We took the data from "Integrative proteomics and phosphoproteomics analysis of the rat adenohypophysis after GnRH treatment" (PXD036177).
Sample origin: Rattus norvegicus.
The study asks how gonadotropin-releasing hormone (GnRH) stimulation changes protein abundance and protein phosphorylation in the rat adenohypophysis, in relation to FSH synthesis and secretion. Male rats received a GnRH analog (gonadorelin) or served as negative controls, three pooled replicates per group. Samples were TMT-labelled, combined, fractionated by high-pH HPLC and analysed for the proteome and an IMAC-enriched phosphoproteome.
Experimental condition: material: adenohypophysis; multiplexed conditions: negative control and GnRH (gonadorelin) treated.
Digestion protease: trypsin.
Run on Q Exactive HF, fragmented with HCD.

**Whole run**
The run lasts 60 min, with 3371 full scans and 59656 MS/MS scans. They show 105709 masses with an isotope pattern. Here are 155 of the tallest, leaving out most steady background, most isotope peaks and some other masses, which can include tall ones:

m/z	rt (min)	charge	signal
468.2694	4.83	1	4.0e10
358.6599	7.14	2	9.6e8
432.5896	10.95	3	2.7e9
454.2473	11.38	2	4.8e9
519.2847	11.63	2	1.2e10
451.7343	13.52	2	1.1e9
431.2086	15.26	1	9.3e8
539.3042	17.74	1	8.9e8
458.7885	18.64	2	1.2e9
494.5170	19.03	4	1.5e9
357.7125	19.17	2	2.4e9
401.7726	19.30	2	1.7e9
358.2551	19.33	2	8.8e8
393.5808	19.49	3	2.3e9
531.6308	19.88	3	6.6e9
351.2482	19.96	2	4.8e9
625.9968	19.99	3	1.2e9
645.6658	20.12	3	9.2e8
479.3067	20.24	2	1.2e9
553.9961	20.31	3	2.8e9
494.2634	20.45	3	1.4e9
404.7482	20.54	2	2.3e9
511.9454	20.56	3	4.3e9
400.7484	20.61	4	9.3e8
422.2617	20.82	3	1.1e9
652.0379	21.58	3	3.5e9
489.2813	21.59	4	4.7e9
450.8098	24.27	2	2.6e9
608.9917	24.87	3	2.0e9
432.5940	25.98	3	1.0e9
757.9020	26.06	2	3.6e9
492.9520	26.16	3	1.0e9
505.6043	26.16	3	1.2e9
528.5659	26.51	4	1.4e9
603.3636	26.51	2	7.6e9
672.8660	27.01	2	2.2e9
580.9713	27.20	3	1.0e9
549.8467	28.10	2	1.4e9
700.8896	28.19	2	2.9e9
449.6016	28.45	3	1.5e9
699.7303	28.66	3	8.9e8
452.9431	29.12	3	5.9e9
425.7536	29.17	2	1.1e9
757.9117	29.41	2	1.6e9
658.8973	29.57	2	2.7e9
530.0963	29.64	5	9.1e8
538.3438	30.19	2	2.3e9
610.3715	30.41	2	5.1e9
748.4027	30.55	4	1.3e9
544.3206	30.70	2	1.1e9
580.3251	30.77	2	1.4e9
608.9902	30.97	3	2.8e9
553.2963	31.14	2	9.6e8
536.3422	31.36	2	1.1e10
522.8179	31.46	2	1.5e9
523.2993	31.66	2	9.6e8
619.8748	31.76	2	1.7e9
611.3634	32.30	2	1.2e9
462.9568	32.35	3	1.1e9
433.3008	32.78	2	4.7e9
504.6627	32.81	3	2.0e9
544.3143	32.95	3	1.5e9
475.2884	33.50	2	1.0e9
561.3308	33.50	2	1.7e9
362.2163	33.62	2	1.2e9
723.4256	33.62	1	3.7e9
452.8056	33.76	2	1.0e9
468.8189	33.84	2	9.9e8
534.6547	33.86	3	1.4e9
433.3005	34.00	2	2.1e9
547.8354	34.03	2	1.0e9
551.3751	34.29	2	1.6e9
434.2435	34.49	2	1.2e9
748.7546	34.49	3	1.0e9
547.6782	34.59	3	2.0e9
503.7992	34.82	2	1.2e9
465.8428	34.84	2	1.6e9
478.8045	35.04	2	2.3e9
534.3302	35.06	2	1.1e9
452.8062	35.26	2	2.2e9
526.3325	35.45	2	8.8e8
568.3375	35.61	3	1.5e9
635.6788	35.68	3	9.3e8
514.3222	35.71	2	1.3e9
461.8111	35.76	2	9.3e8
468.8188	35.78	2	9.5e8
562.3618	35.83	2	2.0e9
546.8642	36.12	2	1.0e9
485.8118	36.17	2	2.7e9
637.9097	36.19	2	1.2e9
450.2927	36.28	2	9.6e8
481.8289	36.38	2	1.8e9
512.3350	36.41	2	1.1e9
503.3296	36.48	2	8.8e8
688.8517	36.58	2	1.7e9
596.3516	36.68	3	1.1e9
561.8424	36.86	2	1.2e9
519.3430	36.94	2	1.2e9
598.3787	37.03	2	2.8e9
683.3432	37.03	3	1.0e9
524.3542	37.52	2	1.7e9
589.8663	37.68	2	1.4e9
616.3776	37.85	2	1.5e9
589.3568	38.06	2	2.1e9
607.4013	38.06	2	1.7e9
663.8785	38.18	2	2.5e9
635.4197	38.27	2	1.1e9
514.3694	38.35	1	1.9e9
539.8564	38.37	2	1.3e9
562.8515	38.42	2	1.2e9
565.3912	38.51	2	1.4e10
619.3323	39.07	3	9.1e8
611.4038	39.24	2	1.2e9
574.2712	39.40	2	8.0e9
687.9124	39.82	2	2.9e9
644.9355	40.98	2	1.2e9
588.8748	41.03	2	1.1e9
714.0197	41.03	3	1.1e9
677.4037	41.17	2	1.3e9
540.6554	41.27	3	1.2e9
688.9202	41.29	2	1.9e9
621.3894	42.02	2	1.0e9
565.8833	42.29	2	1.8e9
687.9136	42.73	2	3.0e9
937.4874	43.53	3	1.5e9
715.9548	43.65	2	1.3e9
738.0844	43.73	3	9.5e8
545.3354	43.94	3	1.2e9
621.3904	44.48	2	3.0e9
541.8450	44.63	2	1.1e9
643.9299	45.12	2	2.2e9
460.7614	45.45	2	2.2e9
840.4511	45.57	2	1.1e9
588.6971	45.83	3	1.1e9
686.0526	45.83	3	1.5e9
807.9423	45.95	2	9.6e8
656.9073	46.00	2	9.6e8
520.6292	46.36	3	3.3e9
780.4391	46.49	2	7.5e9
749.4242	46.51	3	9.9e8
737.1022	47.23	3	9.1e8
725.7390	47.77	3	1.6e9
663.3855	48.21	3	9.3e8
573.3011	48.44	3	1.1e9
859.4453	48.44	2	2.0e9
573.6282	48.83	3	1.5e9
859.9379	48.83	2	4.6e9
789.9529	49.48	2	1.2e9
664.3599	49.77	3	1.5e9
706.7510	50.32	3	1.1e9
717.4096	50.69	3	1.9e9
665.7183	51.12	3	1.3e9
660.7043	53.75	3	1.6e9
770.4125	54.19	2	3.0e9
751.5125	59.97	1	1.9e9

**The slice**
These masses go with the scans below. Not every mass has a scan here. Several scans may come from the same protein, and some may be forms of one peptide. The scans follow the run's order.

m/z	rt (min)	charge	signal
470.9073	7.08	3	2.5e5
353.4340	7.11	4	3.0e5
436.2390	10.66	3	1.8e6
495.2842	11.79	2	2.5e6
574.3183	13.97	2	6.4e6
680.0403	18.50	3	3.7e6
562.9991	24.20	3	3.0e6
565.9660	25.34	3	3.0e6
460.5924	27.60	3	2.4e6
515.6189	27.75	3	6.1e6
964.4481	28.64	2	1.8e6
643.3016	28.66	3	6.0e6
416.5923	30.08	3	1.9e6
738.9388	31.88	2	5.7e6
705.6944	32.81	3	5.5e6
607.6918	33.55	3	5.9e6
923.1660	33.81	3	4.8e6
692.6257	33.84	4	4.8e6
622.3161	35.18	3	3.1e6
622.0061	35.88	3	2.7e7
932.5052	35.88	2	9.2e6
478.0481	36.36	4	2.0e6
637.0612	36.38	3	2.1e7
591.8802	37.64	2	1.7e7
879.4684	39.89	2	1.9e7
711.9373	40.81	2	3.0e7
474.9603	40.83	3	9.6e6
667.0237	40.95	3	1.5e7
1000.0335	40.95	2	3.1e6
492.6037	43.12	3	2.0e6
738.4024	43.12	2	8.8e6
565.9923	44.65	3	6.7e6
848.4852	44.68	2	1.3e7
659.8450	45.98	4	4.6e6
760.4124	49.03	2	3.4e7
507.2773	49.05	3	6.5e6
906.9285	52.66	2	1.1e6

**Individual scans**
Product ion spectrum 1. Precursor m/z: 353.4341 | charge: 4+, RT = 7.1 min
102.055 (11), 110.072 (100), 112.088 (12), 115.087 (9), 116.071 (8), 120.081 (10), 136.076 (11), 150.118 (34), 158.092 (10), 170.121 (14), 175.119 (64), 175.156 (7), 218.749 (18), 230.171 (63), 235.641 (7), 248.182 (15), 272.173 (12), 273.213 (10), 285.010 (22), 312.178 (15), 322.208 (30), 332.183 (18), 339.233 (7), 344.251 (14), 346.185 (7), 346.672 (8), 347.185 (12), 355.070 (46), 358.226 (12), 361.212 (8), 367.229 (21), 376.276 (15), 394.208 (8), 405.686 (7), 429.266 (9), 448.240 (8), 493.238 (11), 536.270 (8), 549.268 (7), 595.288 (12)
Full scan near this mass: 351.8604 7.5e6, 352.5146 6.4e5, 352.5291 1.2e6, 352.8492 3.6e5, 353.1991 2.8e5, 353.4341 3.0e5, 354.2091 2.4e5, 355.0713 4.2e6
First choice: [TMT6plex]-PQEQYSHHR (confidence 0.90)
Protein: Sarcoglycan, delta (Sgcd, A0ABK0LRK7)
Assignments: 102.055 immonium E, 110.072 immonium H, 112.088 immonium R-NH3, 136.076 immonium Y, 158.092 y1-NH3, 175.119 y1, 230.171 intact tag, 312.178 y2, 405.686 y6-NH3 2+, 536.270 y4

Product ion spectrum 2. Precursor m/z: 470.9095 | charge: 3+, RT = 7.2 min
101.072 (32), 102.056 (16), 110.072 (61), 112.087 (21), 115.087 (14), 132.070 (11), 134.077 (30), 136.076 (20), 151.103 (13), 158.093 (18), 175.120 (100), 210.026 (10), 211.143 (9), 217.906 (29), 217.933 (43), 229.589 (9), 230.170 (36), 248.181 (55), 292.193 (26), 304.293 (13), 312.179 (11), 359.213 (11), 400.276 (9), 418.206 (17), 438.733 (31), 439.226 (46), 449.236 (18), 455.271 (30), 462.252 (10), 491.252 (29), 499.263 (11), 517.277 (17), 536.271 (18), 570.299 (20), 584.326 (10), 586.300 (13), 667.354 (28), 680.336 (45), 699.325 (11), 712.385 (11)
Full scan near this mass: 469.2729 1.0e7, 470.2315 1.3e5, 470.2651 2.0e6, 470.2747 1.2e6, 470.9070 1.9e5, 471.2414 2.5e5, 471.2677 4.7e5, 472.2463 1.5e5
Same neutral mass as scan 1, in a different charge state and at about the same time. The peaks in common include that scan's y1, y2 and y4.
First choice: [TMT6plex]-PQEQYSHHR (confidence 0.99)
Protein: Sarcoglycan, delta (Sgcd, A0ABK0LRK7)
Assignments: 101.072 immonium Q, 102.056 immonium E, 110.072 immonium H, 112.087 immonium R-NH3, 136.076 immonium Y, 158.093 y1-NH3, 175.120 y1, 230.170 intact tag, 312.179 y2, 449.236 y3, 536.271 y4, 584.326 b3, 712.385 b4

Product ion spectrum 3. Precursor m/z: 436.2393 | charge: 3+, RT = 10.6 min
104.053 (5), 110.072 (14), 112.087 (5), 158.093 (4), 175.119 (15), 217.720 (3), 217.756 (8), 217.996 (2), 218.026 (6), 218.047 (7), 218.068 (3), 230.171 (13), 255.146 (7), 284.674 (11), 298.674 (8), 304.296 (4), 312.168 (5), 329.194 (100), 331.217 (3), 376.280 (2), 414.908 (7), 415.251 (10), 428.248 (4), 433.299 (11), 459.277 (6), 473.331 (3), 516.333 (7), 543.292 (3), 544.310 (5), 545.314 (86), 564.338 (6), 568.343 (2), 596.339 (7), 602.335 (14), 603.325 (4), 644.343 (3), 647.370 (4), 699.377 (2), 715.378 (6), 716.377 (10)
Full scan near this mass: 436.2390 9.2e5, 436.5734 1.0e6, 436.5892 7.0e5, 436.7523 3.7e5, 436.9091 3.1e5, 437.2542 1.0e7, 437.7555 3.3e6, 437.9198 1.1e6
First choice: [TMT6plex]-QTHM[Oxidation]MGK[TMT6plex] (confidence 0.70)
Protein: Ribosomal oxygenase 2 (Riox2, Q8CFC1), if the peptide is right
Assignments: 104.053 immonium M, 110.072 immonium H, 230.171 intact tag, 298.674 b3 2+, 376.280 y1, 414.908 p-CH4SO 3+, 433.299 y2, 459.277 b2, 564.338 y3, 568.343 a3, 596.339 b3

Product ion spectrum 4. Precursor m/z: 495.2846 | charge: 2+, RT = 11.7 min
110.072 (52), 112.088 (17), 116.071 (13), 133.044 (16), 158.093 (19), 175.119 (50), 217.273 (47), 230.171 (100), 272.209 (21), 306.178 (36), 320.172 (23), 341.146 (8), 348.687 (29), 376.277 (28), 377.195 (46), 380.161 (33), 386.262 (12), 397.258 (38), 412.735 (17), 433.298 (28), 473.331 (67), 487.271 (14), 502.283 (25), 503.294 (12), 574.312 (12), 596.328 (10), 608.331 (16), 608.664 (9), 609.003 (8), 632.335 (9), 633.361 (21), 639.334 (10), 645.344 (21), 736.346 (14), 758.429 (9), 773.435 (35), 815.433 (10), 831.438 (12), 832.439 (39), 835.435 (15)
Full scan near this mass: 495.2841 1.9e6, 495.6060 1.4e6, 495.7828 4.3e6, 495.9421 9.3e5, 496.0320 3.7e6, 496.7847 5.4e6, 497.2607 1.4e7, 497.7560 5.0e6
First choice: [TMT6plex]-QESALGR (confidence 0.99)
Protein: A-kinase anchor protein 1, mitochondrial (Akap1, O88884)
Assignments: 112.088 immonium R-NH3, 158.093 y1-NH3, 175.119 y1, 230.171 intact tag, 487.271 b2, 503.294 y5, 574.312 b3, 632.335 y6, 645.344 b4, 758.429 b5, 815.433 b6

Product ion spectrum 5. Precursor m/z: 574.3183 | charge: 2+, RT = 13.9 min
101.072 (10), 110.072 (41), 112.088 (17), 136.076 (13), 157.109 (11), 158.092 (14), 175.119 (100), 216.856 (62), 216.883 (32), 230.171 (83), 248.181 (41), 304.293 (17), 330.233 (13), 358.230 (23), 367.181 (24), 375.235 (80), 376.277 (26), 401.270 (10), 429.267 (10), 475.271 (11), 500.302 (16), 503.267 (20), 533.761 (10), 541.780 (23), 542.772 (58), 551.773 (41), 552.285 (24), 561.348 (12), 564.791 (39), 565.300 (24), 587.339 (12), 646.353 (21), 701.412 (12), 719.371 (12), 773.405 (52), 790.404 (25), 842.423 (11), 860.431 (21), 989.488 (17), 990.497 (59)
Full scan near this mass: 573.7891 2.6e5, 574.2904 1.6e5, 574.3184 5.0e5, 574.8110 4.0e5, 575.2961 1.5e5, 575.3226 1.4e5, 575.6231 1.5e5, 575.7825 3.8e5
First choice: [TMT6plex]-QAASADSLR (confidence 0.95)
Protein: Dachshund family transcription factor 1 (Dach1, F1M0Y6)
Assignments: 101.072 immonium Q, 112.088 immonium R-NH3, 157.109 y1-H2O, 158.092 y1-NH3, 175.119 y1, 230.171 intact tag, 330.233 a1, 358.230 b1, 375.235 y3, 401.270 a2, 429.267 b2, 500.302 b3, 587.339 b4, 719.371 y7, 773.405 b6, 790.404 y8, 842.423 b7-H2O, 860.431 b7

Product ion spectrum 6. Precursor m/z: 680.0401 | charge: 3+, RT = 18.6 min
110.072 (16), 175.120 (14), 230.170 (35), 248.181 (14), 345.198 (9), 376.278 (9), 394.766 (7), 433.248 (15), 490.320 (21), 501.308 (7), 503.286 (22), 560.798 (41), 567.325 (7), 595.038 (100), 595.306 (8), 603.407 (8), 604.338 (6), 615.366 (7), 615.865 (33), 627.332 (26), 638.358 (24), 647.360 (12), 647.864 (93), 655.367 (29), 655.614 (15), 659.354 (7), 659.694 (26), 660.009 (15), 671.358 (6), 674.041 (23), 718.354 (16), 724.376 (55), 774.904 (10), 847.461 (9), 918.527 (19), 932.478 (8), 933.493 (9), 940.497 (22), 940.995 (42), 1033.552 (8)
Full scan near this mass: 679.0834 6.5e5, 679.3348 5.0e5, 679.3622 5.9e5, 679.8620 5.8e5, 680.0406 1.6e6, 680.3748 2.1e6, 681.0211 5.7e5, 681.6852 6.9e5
First choice: [TMT6plex]-DSTK[TMT6plex]DDNSNLGGK[TMT6plex] (confidence 0.99)
Protein: Secretogranin-3 (Scg3, P47868)
Assignments: 230.170 intact tag, 345.198 b1, 376.278 y1, 490.320 y3, 503.286 b5 2+, 560.798 b6 2+, 603.407 y4, 674.041 p-H2O 3+, 718.354 b9 2+, 774.904 b10 2+, 847.461 y12 2+, 918.527 y7, 1033.552 y8

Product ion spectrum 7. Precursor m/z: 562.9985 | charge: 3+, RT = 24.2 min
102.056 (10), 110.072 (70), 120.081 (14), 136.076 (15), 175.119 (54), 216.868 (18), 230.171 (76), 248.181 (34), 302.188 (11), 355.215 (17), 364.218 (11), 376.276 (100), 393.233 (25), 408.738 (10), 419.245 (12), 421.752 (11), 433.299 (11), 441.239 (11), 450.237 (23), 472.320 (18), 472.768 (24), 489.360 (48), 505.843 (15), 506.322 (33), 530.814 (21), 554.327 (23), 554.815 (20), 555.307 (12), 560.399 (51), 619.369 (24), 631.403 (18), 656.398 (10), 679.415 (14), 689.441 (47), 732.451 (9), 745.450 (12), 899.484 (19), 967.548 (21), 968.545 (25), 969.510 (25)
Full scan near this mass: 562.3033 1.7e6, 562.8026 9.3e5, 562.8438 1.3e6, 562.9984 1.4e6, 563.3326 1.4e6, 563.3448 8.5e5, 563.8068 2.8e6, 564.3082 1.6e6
First choice: [TMT6plex]-KGGPSAGDVEAIK[TMT6plex] (confidence 0.55); K[TMT6plex]GGPSAGDVEAIK[TMT6plex] (confidence 0.35)
Protein: Small nuclear ribonucleoprotein polypeptide A' (Snrpa1, A0A8I6AMZ5)
Assignments (first sequence): 102.056 immonium E, 230.171 intact tag, 355.215 b6-H2O 2+, 364.218 b6 2+, 376.276 y1, 441.239 b8-H2O 2+, 450.237 b8 2+, 489.360 y2, 560.399 y3, 656.398 b5, 689.441 y4, 899.484 b8

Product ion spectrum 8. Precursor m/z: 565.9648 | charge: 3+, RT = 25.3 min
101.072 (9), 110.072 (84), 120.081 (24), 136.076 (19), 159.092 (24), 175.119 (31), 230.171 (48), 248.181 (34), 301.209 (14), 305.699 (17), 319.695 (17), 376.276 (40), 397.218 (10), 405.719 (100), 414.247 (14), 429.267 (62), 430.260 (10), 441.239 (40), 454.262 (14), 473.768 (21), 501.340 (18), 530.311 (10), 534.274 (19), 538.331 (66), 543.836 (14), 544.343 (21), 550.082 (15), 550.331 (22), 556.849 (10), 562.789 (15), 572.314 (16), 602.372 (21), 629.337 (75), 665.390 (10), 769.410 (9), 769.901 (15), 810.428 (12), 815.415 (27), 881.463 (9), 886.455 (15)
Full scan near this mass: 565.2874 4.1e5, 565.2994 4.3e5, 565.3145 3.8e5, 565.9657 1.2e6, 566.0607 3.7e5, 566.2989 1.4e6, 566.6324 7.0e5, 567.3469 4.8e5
First choice: [TMT6plex]-LGTHGDAWGASPAAR (confidence 0.99)
Protein: Sortilin-related receptor (Sorl1, P0DSP1)
Assignments: 110.072 immonium H, 159.092 immonium W, 175.119 y1, 230.171 intact tag, 319.695 b4 2+, 397.218 y4-NH3, 405.719 b6 2+, 414.247 y4, 441.239 b7 2+, 534.274 b8 2+, 562.789 b9 2+, 572.314 y6, 629.337 y7, 810.428 b6, 815.415 y8, 881.463 b7, 886.455 y9

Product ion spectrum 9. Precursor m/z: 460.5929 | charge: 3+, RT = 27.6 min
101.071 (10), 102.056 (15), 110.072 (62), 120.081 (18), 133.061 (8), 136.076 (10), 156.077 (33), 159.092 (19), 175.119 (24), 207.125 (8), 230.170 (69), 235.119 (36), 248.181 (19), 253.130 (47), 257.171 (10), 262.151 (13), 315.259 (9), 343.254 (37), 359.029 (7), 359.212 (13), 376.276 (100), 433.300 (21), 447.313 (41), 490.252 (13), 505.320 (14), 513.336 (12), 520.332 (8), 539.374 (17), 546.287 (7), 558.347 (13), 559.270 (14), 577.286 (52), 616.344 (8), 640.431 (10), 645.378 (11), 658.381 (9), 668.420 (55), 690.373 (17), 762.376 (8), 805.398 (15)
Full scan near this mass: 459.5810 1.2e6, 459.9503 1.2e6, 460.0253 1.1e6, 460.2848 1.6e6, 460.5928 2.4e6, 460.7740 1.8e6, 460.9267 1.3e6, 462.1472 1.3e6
First choice: [TMT6plex]-EMSIDQAK[TMT6plex] (confidence 0.99)
Protein: Solute carrier family 12 member 2 (Slc12a2, E9PTX9)
Assignments: 101.071 immonium Q, 102.056 immonium E, 230.170 intact tag, 359.212 b1, 376.276 y1, 447.313 y2, 490.252 b2, 558.347 y3-NH3, 559.270 b3-H2O, 577.286 b3, 690.373 b4, 805.398 b5

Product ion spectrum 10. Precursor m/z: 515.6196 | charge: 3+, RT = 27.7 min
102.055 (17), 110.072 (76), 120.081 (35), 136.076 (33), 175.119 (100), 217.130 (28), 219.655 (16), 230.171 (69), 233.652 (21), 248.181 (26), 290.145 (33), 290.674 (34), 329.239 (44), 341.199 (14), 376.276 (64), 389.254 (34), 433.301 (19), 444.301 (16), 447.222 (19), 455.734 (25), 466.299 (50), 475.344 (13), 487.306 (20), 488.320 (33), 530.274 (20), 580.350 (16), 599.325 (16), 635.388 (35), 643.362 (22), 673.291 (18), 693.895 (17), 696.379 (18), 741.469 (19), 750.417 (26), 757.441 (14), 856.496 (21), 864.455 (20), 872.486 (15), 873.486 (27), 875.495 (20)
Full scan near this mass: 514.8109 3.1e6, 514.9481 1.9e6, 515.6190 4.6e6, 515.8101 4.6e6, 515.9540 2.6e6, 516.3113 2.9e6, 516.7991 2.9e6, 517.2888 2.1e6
First choice: [TMT6plex]-VHNTNDFVTLR (confidence 0.99)
Protein: Sortilin-related receptor (Sorl1, P0DSP1)
Assignments: 110.072 immonium H, 120.081 immonium F, 175.119 y1, 230.171 intact tag, 233.652 b2 2+, 290.674 b3 2+, 329.239 b1, 341.199 b4 2+, 389.254 y3, 447.222 b6-NH3 2+, 455.734 b6 2+, 466.299 b2, 488.320 y4, 635.388 y5, 750.417 y6, 864.455 y7

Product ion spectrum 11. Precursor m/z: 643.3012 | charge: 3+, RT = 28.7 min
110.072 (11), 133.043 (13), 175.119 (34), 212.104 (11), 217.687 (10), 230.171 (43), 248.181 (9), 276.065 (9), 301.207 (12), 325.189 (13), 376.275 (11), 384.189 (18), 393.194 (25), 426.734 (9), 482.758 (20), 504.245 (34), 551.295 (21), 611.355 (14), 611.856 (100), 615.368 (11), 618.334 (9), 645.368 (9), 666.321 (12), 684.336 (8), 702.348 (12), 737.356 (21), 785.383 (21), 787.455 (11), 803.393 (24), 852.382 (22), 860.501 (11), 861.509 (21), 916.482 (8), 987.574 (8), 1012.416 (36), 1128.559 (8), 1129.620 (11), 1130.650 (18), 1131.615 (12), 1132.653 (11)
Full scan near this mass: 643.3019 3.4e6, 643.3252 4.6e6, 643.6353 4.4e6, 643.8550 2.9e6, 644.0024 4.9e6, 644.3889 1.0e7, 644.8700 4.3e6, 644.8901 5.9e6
First choice: [TMT6plex]-NC[Carbamidomethyl]PTTIC[Carbamidomethyl]DADTQFR (confidence 0.99)
Protein: Sortilin-related receptor (Sorl1, P0DSP1)
Assignments: 133.043 immonium C(cam), 175.119 y1, 230.171 intact tag, 504.245 b2, 551.295 y4, 666.321 y5, 684.336 b4-H2O, 702.348 b4, 737.356 y6, 785.383 b5-H2O, 803.393 b5, 852.382 y7, 916.482 b6, 1012.416 y8

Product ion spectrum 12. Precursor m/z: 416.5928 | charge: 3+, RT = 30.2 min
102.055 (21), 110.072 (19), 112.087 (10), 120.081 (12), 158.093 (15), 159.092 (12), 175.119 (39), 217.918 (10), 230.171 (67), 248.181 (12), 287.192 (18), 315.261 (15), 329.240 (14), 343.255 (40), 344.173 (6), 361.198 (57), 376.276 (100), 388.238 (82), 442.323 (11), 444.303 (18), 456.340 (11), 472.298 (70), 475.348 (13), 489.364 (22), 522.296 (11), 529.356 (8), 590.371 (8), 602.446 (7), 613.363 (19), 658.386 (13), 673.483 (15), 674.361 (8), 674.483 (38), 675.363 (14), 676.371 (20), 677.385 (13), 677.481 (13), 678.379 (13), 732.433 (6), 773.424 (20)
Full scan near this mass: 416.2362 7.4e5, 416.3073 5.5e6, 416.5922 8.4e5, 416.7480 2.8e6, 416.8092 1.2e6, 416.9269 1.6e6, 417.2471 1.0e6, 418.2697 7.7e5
First choice: [TMT6plex]-LVSEDVK[TMT6plex] (confidence 0.99)
Protein: Sortilin-related receptor (Sorl1, P0DSP1)
Assignments: 102.055 immonium E, 230.171 intact tag, 315.261 a1, 343.255 b1, 376.276 y1, 442.323 b2, 475.348 y2, 529.356 b3, 590.371 y3, 773.424 b5

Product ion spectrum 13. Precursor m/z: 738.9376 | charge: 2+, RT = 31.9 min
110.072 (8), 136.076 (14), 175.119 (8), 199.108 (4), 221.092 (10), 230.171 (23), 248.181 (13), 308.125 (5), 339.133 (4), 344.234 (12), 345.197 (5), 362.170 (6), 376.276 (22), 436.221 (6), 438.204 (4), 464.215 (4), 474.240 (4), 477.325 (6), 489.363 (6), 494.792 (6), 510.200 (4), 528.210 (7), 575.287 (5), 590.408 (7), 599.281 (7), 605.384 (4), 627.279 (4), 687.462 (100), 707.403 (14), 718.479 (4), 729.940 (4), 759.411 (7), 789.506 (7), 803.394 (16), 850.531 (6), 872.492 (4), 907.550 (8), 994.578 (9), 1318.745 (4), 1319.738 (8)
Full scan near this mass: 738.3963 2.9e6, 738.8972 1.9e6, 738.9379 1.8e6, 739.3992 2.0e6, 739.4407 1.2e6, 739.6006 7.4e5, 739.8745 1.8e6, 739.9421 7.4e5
First choice: [TMT6plex]-DETIALQTK[TMT6plex] (confidence 0.99)
Protein: Secretogranin-3 (Scg3, P47868)
Assignments: 230.171 intact tag, 345.197 b1, 376.276 y1, 474.240 b2, 477.325 y2, 575.287 b3, 605.384 y3, 729.940 p-H2O 2+, 759.411 b5, 789.506 y5, 872.492 b6

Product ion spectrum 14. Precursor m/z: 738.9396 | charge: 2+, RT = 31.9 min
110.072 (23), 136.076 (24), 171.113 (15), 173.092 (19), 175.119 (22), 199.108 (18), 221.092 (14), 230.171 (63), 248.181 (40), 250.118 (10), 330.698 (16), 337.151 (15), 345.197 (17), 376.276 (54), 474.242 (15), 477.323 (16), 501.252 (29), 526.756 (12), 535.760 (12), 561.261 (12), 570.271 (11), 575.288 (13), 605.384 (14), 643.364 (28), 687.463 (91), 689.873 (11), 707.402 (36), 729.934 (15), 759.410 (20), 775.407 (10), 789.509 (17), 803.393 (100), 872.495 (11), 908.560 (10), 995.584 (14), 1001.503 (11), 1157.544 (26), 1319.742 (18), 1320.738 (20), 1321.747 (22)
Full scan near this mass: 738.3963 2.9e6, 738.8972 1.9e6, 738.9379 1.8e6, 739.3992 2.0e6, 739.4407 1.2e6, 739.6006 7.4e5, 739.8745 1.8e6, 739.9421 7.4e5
Same precursor as scan 13 and at about the same time. Recurring here: that scan's b2, b3, b5, b6, y1, y2, y3 and y5.
First choice: [TMT6plex]-DETIALQTK[TMT6plex] (confidence 0.99)
Protein: Secretogranin-3 (Scg3, P47868)
Assignments: 230.171 intact tag, 345.197 b1, 376.276 y1, 474.242 b2, 477.323 y2, 575.288 b3, 605.384 y3, 729.934 p-H2O 2+, 759.410 b5, 789.509 y5, 872.495 b6

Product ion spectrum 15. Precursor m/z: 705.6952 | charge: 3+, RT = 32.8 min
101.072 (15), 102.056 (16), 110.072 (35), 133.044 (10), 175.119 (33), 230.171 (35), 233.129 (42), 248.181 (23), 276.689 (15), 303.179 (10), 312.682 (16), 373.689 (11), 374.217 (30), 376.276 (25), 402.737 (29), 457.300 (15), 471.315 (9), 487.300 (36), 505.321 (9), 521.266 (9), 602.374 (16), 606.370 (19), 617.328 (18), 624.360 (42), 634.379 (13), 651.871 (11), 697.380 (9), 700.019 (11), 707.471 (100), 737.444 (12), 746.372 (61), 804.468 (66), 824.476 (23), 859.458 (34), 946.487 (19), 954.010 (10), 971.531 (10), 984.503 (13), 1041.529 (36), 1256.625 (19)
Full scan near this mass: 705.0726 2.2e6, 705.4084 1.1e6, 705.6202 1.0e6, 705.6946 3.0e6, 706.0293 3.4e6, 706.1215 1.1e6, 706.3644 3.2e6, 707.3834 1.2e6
First choice: [TMT6plex]-INC[Carbamidomethyl]ELSQGC[Carbamidomethyl]SLHLAQR (confidence 0.99)
Protein: Sortilin-related receptor (Sorl1, P0DSP1)
Assignments: 101.072 immonium Q, 102.056 immonium E, 110.072 immonium H, 133.044 immonium C(cam), 175.119 y1, 230.171 intact tag, 303.179 y2, 312.682 y5 2+, 374.217 y3, 457.300 b2, 487.300 y4, 521.266 y9 2+, 617.328 b3, 624.360 y5, 700.019 p-NH3 3+, 737.444 y6, 746.372 b4, 824.476 y7, 859.458 b5, 946.487 b6, 984.503 y8, 1041.529 y9, 1256.625 y11

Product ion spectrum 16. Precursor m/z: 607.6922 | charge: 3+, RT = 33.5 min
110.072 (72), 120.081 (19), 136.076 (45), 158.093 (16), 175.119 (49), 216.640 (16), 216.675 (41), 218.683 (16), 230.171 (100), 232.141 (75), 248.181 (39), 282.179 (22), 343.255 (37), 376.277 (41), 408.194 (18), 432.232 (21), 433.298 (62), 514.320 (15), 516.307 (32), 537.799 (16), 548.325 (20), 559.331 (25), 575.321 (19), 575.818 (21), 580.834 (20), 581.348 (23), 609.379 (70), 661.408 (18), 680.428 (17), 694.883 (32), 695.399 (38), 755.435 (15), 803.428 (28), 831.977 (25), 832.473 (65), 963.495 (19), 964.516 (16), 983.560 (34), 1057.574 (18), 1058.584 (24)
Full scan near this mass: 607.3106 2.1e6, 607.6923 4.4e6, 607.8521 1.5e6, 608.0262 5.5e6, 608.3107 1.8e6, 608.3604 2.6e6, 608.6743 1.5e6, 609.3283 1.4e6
First choice: [TMT6plex]-SDK[TMT6plex]LEELDGK[TMT6plex] (confidence 0.99)
Protein: EMILIN-2 (Emilin2, F1LXD8)
Assignments: 230.171 intact tag, 376.277 y1, 432.232 b2, 433.298 y2, 516.307 b5 2+, 548.325 y3, 580.834 b6 2+, 661.408 y4, 694.883 b8 2+

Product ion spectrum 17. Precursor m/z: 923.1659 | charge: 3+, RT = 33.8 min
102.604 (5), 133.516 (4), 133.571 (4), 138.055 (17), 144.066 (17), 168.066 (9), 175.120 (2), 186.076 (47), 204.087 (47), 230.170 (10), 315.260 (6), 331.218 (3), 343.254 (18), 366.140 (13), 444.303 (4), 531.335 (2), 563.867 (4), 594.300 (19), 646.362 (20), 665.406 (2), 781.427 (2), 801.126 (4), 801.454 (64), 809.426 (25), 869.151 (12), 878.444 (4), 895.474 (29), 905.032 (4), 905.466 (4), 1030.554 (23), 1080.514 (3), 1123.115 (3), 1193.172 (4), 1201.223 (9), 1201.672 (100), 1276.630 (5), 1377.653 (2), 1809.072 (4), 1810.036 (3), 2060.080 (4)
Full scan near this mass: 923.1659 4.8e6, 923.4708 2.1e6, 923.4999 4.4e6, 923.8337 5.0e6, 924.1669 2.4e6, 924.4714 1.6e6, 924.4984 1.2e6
First choice: not identified

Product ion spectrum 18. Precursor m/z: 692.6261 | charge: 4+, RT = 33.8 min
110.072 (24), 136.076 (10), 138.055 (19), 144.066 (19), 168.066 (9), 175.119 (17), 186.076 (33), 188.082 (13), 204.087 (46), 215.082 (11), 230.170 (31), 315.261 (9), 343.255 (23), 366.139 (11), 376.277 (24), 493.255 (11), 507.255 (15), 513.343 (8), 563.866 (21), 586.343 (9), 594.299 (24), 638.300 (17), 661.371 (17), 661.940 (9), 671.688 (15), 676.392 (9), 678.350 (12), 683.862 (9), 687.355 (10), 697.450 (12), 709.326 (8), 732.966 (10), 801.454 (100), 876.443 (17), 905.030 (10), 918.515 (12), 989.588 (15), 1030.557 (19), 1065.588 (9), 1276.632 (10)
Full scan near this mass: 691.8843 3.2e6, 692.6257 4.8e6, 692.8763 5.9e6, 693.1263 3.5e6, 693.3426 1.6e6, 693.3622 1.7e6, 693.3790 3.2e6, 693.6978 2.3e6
First choice: [TMT6plex]-IPEK[TMT6plex]VTPVAATQDGFTNR plus O-linked sugar of composition HexNAc1Hex1 (+365.132 Da), site not determined (confidence 0.90)
Protein: Secretogranin-3 (Scg3, P47868)
Assignments: 138.055 HexNAc fragment oxonium, 144.066 HexNAc fragment oxonium, 168.066 HexNAc-2H2O oxonium, 175.119 y1, 186.076 HexNAc-H2O oxonium, 204.087 HexNAc oxonium, 230.170 intact tag, 315.261 a1, 343.255 b1, 366.139 HexHexNAc oxonium, 513.343 b5 2+, 563.866 b6 2+, 594.299 y5, 697.450 b9 2+, 709.326 y6, 732.966 b10 2+, 801.454 Y0 3+, 905.030 b13 2+, 1030.557 y17 2+, 1276.632 y12

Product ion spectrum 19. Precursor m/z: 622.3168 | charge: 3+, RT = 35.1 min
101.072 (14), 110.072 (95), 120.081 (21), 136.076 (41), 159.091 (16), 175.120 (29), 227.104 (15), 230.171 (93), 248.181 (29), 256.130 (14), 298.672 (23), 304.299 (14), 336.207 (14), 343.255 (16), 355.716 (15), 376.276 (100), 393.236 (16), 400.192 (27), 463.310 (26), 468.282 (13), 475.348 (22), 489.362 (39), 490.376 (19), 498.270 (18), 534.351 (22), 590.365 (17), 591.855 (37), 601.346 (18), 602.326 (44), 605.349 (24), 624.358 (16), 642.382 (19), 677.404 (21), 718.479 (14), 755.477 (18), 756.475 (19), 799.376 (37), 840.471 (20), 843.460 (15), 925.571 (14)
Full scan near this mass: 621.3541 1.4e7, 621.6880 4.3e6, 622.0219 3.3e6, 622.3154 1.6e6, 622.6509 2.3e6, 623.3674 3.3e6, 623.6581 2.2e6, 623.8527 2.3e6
First choice: [TMT6plex]-MHWDPEYSDVK[TMT6plex] (confidence 0.99)
Protein: poly(A)-specific ribonuclease (Cnot6l, A0A8I6AL98)
Assignments: 110.072 immonium H, 136.076 immonium Y, 159.091 immonium W, 230.171 intact tag, 376.276 y1, 400.192 b4 2+, 475.348 y2, 498.270 b2, 677.404 y4, 799.376 b4, 840.471 y5

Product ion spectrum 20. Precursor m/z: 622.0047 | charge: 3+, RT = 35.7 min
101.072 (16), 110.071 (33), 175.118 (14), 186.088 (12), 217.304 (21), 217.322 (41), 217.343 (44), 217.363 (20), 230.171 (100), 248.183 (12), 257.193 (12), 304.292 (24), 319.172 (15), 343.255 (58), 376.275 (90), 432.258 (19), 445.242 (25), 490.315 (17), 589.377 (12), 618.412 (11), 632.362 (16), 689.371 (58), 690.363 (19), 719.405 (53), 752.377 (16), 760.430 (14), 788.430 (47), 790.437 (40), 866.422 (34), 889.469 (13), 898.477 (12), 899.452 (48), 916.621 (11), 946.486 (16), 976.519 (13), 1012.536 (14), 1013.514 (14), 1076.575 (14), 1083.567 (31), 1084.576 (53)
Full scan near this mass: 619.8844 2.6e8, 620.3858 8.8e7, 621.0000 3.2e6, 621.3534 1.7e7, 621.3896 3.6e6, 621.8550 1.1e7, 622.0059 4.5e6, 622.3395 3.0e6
First choice: [TMT6plex]-TEATGVTGQASSLLSGR (confidence 0.99)
Protein: Collagen alpha-1(XVIII) chain (Col18a1, A0A8I6GLR1)
Assignments: 101.072 immonium Q, 175.118 y1, 230.171 intact tag, 319.172 y3, 432.258 y4, 445.242 y14 3+, 632.362 y6, 689.371 b5, 719.405 y7, 788.430 b6, 790.437 y8, 889.469 b7, 946.486 b8, 1076.575 y11

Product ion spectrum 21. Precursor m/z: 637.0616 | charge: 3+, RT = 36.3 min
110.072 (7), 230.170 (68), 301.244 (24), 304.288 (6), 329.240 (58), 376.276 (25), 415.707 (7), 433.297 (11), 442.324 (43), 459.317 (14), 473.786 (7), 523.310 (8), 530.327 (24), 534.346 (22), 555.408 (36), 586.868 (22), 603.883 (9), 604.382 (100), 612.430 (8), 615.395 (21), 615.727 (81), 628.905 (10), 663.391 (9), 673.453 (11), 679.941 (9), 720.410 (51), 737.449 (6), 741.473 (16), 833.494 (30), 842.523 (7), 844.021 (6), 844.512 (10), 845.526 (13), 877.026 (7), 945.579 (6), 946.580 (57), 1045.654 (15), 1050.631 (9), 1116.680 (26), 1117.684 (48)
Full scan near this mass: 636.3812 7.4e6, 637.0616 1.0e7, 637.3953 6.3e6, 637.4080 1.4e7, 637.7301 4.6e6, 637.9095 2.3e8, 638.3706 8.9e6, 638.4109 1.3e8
First choice: [TMT6plex]-EK[TMT6plex]ETLITIM[Oxidation]K[TMT6plex] (confidence 0.99)
Protein: Secretogranin-3 (Scg3, P47868)
Assignments: 230.170 intact tag, 376.276 y1, 459.317 y2-CH4SO, 473.786 b4 2+, 523.310 y2, 530.327 b5 2+, 586.868 b6 2+, 615.727 p-CH4SO 3+, 720.410 y4-NH3, 737.449 y4, 833.494 y5-NH3, 845.526 b3, 946.580 y6-NH3
Another precursor seems to contribute: [TMT6plex]-VLLGETGK[TMT6plex] [z=2] - 433.297 y2, 442.324 b2, 534.346 y3, 555.408 b3, 612.430 b4, 663.391 y4, 741.473 b5, 842.523 b6

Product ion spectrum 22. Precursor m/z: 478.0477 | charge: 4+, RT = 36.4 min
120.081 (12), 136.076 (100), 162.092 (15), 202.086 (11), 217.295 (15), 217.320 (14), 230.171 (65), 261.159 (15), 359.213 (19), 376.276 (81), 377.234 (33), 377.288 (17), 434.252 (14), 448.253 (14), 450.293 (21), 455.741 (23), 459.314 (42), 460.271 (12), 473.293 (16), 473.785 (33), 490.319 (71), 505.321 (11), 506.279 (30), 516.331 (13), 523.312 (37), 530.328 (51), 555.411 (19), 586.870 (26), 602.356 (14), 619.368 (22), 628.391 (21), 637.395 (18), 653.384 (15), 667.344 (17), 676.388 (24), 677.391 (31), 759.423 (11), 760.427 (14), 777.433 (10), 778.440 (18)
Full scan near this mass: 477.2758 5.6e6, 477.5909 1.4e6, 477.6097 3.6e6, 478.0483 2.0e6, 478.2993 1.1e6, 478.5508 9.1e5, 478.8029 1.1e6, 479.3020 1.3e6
The same neutral mass as scan 21, in a different charge state and at about the same time. Recurring here: scan 21's b4 2+, b5 2+, b6 2+, y1 and y2.
First choice: [TMT6plex]-EK[TMT6plex]ETLITIM[Oxidation]K[TMT6plex] (confidence 0.99)
Protein: Secretogranin-3 (Scg3, P47868)
Assignments: 230.171 intact tag, 359.213 b1, 376.276 y1, 459.314 y2-CH4SO, 473.785 b4 2+, 523.312 y2, 530.328 b5 2+, 586.870 b6 2+, 619.368 y3-NH3, 628.391 b7-H2O 2+, 637.395 b7 2+

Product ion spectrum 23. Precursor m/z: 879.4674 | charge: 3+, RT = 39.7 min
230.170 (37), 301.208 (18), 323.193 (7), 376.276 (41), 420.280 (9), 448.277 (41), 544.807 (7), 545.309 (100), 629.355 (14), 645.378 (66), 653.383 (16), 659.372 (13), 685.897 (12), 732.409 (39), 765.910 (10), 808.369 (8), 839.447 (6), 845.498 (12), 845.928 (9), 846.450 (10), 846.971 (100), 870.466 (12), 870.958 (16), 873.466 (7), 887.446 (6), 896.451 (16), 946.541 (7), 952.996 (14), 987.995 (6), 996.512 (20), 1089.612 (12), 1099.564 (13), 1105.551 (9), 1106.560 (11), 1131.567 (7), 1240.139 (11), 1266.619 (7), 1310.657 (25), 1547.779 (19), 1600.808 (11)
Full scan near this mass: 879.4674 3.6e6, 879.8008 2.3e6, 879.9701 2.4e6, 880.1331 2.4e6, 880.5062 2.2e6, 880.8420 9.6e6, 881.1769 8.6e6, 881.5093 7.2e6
First choice: [TMT6plex]-NSWK[TMT6plex]DPALC[Carbamidomethyl]C[Carbamidomethyl]TLSPGDK[TMT6plex] (confidence 0.99)
Protein: Extracellular matrix protein 1 (Ecm1, Q62894)
Assignments: 230.170 intact tag, 323.193 y4 2+, 376.276 y1, 545.309 b5 2+, 629.355 b7 2+, 645.378 y4, 685.897 b8 2+, 732.409 y5, 765.910 b9 2+, 845.498 y6, 845.928 b10 2+, 873.466 p-H2O 3+, 887.446 b11-H2O 2+, 896.451 b11 2+, 946.541 y7, 952.996 b12 2+, 987.995 b13-NH3 2+, 996.512 b13 2+, 1089.612 b5, 1547.779 y12
Another precursor seems to contribute: [TMT6plex]-AFPNPYADYNK[TMT6plex] [z=2] - 448.277 b2, 653.383 y3, 659.372 b4, 839.447 y5, 1099.564 y7, 1105.551 b8, 1310.657 y9

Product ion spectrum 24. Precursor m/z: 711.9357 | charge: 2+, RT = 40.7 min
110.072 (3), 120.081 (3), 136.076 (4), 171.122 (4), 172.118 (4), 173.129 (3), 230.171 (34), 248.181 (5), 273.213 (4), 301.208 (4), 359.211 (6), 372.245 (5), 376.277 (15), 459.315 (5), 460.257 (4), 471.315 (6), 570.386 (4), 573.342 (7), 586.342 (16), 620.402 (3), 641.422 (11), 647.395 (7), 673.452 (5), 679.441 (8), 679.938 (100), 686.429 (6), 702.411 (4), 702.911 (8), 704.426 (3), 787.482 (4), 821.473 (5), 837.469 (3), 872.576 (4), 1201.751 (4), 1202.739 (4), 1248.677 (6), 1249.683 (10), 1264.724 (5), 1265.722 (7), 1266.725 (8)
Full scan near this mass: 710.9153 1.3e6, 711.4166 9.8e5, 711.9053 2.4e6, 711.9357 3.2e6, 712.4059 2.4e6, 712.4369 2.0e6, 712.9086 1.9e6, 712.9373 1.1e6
First choice: [TMT6plex]-ETLITIM[Oxidation]K[TMT6plex] (confidence 0.90)
Protein: Secretogranin-3 (Scg3, P47868)
Assignments: 230.171 intact tag, 359.211 b1, 376.277 y1, 459.315 y2-CH4SO, 460.257 b2, 573.342 b3, 679.938 p-CH4SO 2+, 686.429 b4, 787.482 b5

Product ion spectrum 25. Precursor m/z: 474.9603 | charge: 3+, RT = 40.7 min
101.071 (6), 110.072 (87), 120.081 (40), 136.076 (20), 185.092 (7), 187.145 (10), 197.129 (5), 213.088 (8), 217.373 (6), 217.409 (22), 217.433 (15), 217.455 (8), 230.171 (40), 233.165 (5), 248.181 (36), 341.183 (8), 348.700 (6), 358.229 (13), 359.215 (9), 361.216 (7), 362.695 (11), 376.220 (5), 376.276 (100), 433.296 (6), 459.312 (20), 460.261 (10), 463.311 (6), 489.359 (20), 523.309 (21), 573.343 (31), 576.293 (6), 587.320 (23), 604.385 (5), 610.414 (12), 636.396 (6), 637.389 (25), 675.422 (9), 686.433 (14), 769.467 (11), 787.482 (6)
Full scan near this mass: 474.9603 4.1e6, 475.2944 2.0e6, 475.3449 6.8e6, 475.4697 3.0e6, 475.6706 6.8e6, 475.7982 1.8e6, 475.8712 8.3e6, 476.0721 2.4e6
The same neutral mass as scan 24, at another charge and at about the same time. The peaks in common include that scan's b1, b2, b3, b4, b5 and y1.
First choice: [TMT6plex]-ETLITIM[Oxidation]K[TMT6plex] (confidence 0.99)
Protein: Secretogranin-3 (Scg3, P47868)
Assignments: 230.171 intact tag, 359.215 b1, 376.276 y1, 459.312 y2-CH4SO, 460.261 b2, 523.309 y2, 573.343 b3, 636.396 y3, 686.433 b4, 769.467 b5-H2O, 787.482 b5

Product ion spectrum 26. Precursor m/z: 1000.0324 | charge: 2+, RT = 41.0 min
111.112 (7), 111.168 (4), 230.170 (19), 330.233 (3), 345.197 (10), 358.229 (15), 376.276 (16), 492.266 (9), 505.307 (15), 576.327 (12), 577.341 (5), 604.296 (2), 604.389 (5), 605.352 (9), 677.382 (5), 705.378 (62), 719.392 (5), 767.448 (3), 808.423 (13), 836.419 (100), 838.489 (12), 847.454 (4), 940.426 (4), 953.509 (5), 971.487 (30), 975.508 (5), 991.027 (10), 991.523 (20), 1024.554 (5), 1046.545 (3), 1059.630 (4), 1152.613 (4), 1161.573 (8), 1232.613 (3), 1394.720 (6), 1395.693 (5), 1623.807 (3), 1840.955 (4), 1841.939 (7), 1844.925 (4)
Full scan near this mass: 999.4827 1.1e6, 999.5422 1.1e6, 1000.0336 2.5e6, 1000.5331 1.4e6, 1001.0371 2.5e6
First choice: [TMT6plex]-DFINQQADAYVEK[TMT6plex] (confidence 0.99)
Protein: Secretogranin-3 (Scg3, P47868)
Assignments: 230.170 intact tag, 345.197 b1, 376.276 y1, 492.266 b2, 604.389 y3, 605.352 b3, 719.392 b4, 767.448 y4, 838.489 y5, 847.454 b5, 953.509 y6, 975.508 b6, 991.027 p-H2O 2+, 991.523 p-NH3 2+, 1024.554 y7, 1046.545 b7, 1152.613 y8, 1161.573 b8, 1232.613 b9, 1394.720 y10, 1395.693 b10, 1623.807 b12

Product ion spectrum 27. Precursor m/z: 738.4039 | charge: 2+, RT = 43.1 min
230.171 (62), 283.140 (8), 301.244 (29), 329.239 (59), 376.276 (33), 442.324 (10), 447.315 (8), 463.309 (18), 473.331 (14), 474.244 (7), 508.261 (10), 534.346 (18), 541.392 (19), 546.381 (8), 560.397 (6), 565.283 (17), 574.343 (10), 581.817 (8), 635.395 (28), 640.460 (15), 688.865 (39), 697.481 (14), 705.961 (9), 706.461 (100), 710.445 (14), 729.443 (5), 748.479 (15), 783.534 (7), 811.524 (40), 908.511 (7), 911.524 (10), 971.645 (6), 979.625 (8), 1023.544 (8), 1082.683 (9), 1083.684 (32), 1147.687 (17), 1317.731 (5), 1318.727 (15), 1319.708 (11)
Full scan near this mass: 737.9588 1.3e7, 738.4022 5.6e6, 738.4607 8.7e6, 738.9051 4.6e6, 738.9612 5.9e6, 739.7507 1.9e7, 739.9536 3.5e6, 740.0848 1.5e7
First choice: [TMT6plex]-GYDGFFSPK[TMT6plex] (confidence 0.90)
Protein: poly(A)-specific ribonuclease (Cnot6l, A0A8I6AL98)
Assignments: 230.171 intact tag, 376.276 y1, 473.331 y2, 565.283 b3, 911.524 y6

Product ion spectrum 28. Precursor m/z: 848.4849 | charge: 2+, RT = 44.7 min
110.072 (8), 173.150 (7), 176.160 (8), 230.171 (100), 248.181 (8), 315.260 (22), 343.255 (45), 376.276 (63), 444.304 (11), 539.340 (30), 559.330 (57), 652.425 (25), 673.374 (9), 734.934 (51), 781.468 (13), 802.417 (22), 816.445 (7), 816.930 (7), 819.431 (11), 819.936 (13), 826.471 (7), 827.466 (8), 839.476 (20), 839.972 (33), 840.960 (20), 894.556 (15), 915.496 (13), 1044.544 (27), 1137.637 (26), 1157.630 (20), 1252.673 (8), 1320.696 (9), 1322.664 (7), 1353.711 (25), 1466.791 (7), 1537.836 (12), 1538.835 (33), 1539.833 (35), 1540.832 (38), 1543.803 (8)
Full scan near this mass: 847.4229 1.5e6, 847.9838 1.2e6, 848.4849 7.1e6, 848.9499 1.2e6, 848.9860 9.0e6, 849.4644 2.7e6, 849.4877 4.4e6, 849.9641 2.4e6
First choice: [TMT6plex]-ITDNELELYK[TMT6plex] (confidence 0.99)
Protein: Solute carrier family 12 member 2 (Slc12a2, E9PTX9)
Assignments: 230.171 intact tag, 315.260 a1, 343.255 b1, 376.276 y1, 444.304 b2, 539.340 y2, 559.330 b3, 652.425 y3, 673.374 b4, 781.468 y4, 802.417 b5, 839.476 p-H2O 2+, 839.972 p-NH3 2+, 894.556 y5, 915.496 b6, 1044.544 b7, 1137.637 y7, 1157.630 b8, 1252.673 y8, 1320.696 b9, 1353.711 y9

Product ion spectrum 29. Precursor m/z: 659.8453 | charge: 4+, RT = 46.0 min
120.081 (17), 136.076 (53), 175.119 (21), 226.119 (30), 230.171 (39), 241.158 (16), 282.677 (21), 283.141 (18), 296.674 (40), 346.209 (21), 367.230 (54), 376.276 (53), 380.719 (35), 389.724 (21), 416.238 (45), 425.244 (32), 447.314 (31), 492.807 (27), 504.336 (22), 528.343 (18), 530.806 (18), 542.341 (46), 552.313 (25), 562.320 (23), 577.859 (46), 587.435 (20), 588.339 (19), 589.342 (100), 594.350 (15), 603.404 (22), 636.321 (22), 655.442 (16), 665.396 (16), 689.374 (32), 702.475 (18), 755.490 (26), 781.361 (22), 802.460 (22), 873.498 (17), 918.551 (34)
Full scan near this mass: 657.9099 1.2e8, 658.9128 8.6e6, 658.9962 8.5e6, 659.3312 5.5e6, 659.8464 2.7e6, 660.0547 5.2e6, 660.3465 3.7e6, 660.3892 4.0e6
First choice: [TMT6plex]-HPQVSALLGEEDEEALHYLTR (confidence 0.99)
Protein: Protein SET (Set, Q63945)
Assignments: 136.076 immonium Y, 175.119 y1, 230.171 intact tag, 296.674 b3 2+, 346.209 b4 2+, 367.230 b1, 380.719 b5-H2O 2+, 389.724 b5 2+, 416.238 b6-H2O 2+, 425.244 b6 2+, 552.313 y4, 689.374 y5, 781.361 y13 2+, 802.460 y6, 873.498 y7

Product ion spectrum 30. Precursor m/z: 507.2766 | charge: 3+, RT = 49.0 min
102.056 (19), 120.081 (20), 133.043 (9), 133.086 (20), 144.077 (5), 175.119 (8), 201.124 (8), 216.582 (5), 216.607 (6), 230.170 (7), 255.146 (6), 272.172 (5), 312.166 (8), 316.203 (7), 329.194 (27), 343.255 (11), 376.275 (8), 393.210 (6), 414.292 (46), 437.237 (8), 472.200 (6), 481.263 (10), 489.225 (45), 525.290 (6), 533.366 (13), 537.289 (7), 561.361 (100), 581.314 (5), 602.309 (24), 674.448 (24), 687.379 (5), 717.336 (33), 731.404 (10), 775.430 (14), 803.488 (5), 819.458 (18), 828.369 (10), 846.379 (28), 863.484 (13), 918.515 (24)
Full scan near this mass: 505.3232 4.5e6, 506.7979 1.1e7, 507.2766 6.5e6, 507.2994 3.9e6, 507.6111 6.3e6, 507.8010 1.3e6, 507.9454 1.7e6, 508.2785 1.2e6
First choice: [TMT6plex]-LAFIEDLC[Carbamidomethyl]GPR (confidence 0.99)
Protein: Extracellular matrix protein 1 (Ecm1, Q62894)
Assignments: 102.056 immonium E, 120.081 immonium F, 133.043 immonium C(cam), 175.119 y1, 230.170 intact tag, 255.146 y2-NH3, 272.172 y2, 312.166 y3-NH3, 329.194 y3, 343.255 b1, 414.292 b2, 472.200 y4-NH3, 489.225 y4, 533.366 a3, 561.361 b3, 602.309 y5, 674.448 b4, 717.336 y6, 803.488 b5, 828.369 y7-H2O, 846.379 y7, 918.515 b6

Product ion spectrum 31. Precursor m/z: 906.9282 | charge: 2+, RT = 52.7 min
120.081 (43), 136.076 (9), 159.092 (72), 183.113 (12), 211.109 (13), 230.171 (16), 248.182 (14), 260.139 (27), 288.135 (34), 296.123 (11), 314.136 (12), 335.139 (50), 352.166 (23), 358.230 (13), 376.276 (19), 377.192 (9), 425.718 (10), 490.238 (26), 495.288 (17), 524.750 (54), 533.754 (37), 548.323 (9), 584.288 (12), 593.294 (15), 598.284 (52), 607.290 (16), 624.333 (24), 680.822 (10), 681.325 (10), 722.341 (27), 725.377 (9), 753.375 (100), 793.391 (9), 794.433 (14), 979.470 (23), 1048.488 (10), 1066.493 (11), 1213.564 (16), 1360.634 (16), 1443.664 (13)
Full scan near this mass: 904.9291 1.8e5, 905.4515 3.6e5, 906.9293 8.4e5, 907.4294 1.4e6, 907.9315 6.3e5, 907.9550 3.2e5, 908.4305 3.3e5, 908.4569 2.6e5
First choice: [TMT6plex]-QHEEPESFFTWF (confidence 0.99)
Protein: Protein SET (Set, Q63945)
Assignments: 120.081 immonium F, 159.092 immonium W, 230.171 intact tag, 260.139 internal TW-CO, 288.135 internal TW, 296.123 internal PES-H2O, 314.136 internal PES, 352.166 y2, 358.230 b1, 490.238 b6 2+, 495.288 b2, 524.750 b7-H2O 2+, 533.754 b7 2+, 598.284 b8-H2O 2+, 607.290 b8 2+, 624.333 b3, 680.822 b9 2+, 681.325 b9 2+ 13C, 722.341 b10-H2O 2+, 725.377 a4, 753.375 b4, 979.470 b6, 1048.488 b7-H2O, 1066.493 b7, 1213.564 b8, 1360.634 b9, 1443.664 b10-H2O

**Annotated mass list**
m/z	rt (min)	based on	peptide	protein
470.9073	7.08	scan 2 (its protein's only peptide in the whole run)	[TMT6plex]-PQEQYSHHR	Sgcd (rests on one peptide)
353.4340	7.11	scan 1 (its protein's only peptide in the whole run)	[TMT6plex]-PQEQYSHHR	Sgcd (rests on one peptide)
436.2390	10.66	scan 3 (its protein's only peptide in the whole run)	[TMT6plex]-QTHM[Oxidation]MGK[TMT6plex] (uncertain)	Riox2, if the peptide is right (rests on one peptide)
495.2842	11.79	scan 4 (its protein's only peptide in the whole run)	[TMT6plex]-QESALGR	Akap1 (rests on one peptide)
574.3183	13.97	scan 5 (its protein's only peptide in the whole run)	[TMT6plex]-QAASADSLR	Dach1 (rests on one peptide)
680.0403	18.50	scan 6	[TMT6plex]-DSTK[TMT6plex]DDNSNLGGK[TMT6plex]	Scg3
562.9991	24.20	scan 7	[TMT6plex]-KGGPSAGDVEAIK[TMT6plex] (site uncertain)	Snrpa1
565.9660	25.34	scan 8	[TMT6plex]-LGTHGDAWGASPAAR	Sorl1
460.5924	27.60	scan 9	[TMT6plex]-EMSIDQAK[TMT6plex]	Slc12a2
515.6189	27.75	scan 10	[TMT6plex]-VHNTNDFVTLR	Sorl1
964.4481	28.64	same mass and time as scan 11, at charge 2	[TMT6plex]-NC[Carbamidomethyl]PTTIC[Carbamidomethyl]DADTQFR	Sorl1
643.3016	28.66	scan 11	[TMT6plex]-NC[Carbamidomethyl]PTTIC[Carbamidomethyl]DADTQFR	Sorl1
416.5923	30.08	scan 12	[TMT6plex]-LVSEDVK[TMT6plex]	Sorl1
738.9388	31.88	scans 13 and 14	[TMT6plex]-DETIALQTK[TMT6plex]	Scg3
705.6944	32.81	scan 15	[TMT6plex]-INC[Carbamidomethyl]ELSQGC[Carbamidomethyl]SLHLAQR	Sorl1
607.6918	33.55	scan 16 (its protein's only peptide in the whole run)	[TMT6plex]-SDK[TMT6plex]LEELDGK[TMT6plex]	Emilin2 (rests on one peptide)
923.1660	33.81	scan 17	not assigned	-
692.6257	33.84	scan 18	[TMT6plex]-IPEK[TMT6plex]VTPVAATQDGFTNR plus O-linked sugar of composition HexNAc1Hex1 (+365.132 Da), site not determined	Scg3
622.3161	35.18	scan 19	[TMT6plex]-MHWDPEYSDVK[TMT6plex]	Cnot6l
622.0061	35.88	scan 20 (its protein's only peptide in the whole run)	[TMT6plex]-TEATGVTGQASSLLSGR	Col18a1 (rests on one peptide)
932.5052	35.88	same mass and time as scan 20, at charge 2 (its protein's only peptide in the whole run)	[TMT6plex]-TEATGVTGQASSLLSGR	Col18a1 (rests on one peptide)
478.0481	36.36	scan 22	[TMT6plex]-EK[TMT6plex]ETLITIM[Oxidation]K[TMT6plex]	Scg3
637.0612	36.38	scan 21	[TMT6plex]-EK[TMT6plex]ETLITIM[Oxidation]K[TMT6plex]	Scg3
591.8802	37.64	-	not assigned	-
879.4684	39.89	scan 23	[TMT6plex]-NSWK[TMT6plex]DPALC[Carbamidomethyl]C[Carbamidomethyl]TLSPGDK[TMT6plex]	Ecm1
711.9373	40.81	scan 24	[TMT6plex]-ETLITIM[Oxidation]K[TMT6plex]	Scg3
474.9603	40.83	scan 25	[TMT6plex]-ETLITIM[Oxidation]K[TMT6plex]	Scg3
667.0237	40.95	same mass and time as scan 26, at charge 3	[TMT6plex]-DFINQQADAYVEK[TMT6plex]	Scg3
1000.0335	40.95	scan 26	[TMT6plex]-DFINQQADAYVEK[TMT6plex]	Scg3
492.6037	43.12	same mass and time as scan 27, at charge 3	[TMT6plex]-GYDGFFSPK[TMT6plex]	Cnot6l
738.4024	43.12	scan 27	[TMT6plex]-GYDGFFSPK[TMT6plex]	Cnot6l
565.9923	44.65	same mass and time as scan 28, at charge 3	[TMT6plex]-ITDNELELYK[TMT6plex]	Slc12a2
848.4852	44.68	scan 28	[TMT6plex]-ITDNELELYK[TMT6plex]	Slc12a2
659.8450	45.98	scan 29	[TMT6plex]-HPQVSALLGEEDEEALHYLTR	Set
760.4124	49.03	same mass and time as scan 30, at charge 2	[TMT6plex]-LAFIEDLC[Carbamidomethyl]GPR	Ecm1
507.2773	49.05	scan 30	[TMT6plex]-LAFIEDLC[Carbamidomethyl]GPR	Ecm1
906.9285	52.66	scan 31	[TMT6plex]-QHEEPESFFTWF	Set

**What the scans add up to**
- Scans 6, 13, 14, 18, 21, 22, 24, 25 and 26: 6 peptides of Secretogranin-3 (Scg3, P47868). These scans cover residues 229-246, 298-307, 335-343, 388-400 and 441-453 of its 471 residues.
- Scans 8, 10, 11, 12 and 15: 5 peptides of Sortilin-related receptor (Sorl1, P0DSP1). These scans cover residues 60-74, 465-480, 915-921, 1111-1124 and 1635-1645 of its 2215 residues.
- Scans 9 and 28: 2 peptides of Solute carrier family 12 member 2 (Slc12a2, E9PTX9). These scans cover residues 825-832 and 1125-1134 of its 1203 residues.
- Scans 19 and 27: 2 peptides of poly(A)-specific ribonuclease (Cnot6l, A0A8I6AL98). These scans cover residues 271-279 and 374-384 of its 568 residues.
- Scans 23 and 30: 2 peptides of Extracellular matrix protein 1 (Ecm1, Q62894). These scans cover residues 488-498 and 500-516 of its 562 residues.
- Scans 29 and 31: 2 peptides of Protein SET (Set, Q63945). These scans cover residues 101-121 and 194-205 of its 289 residues.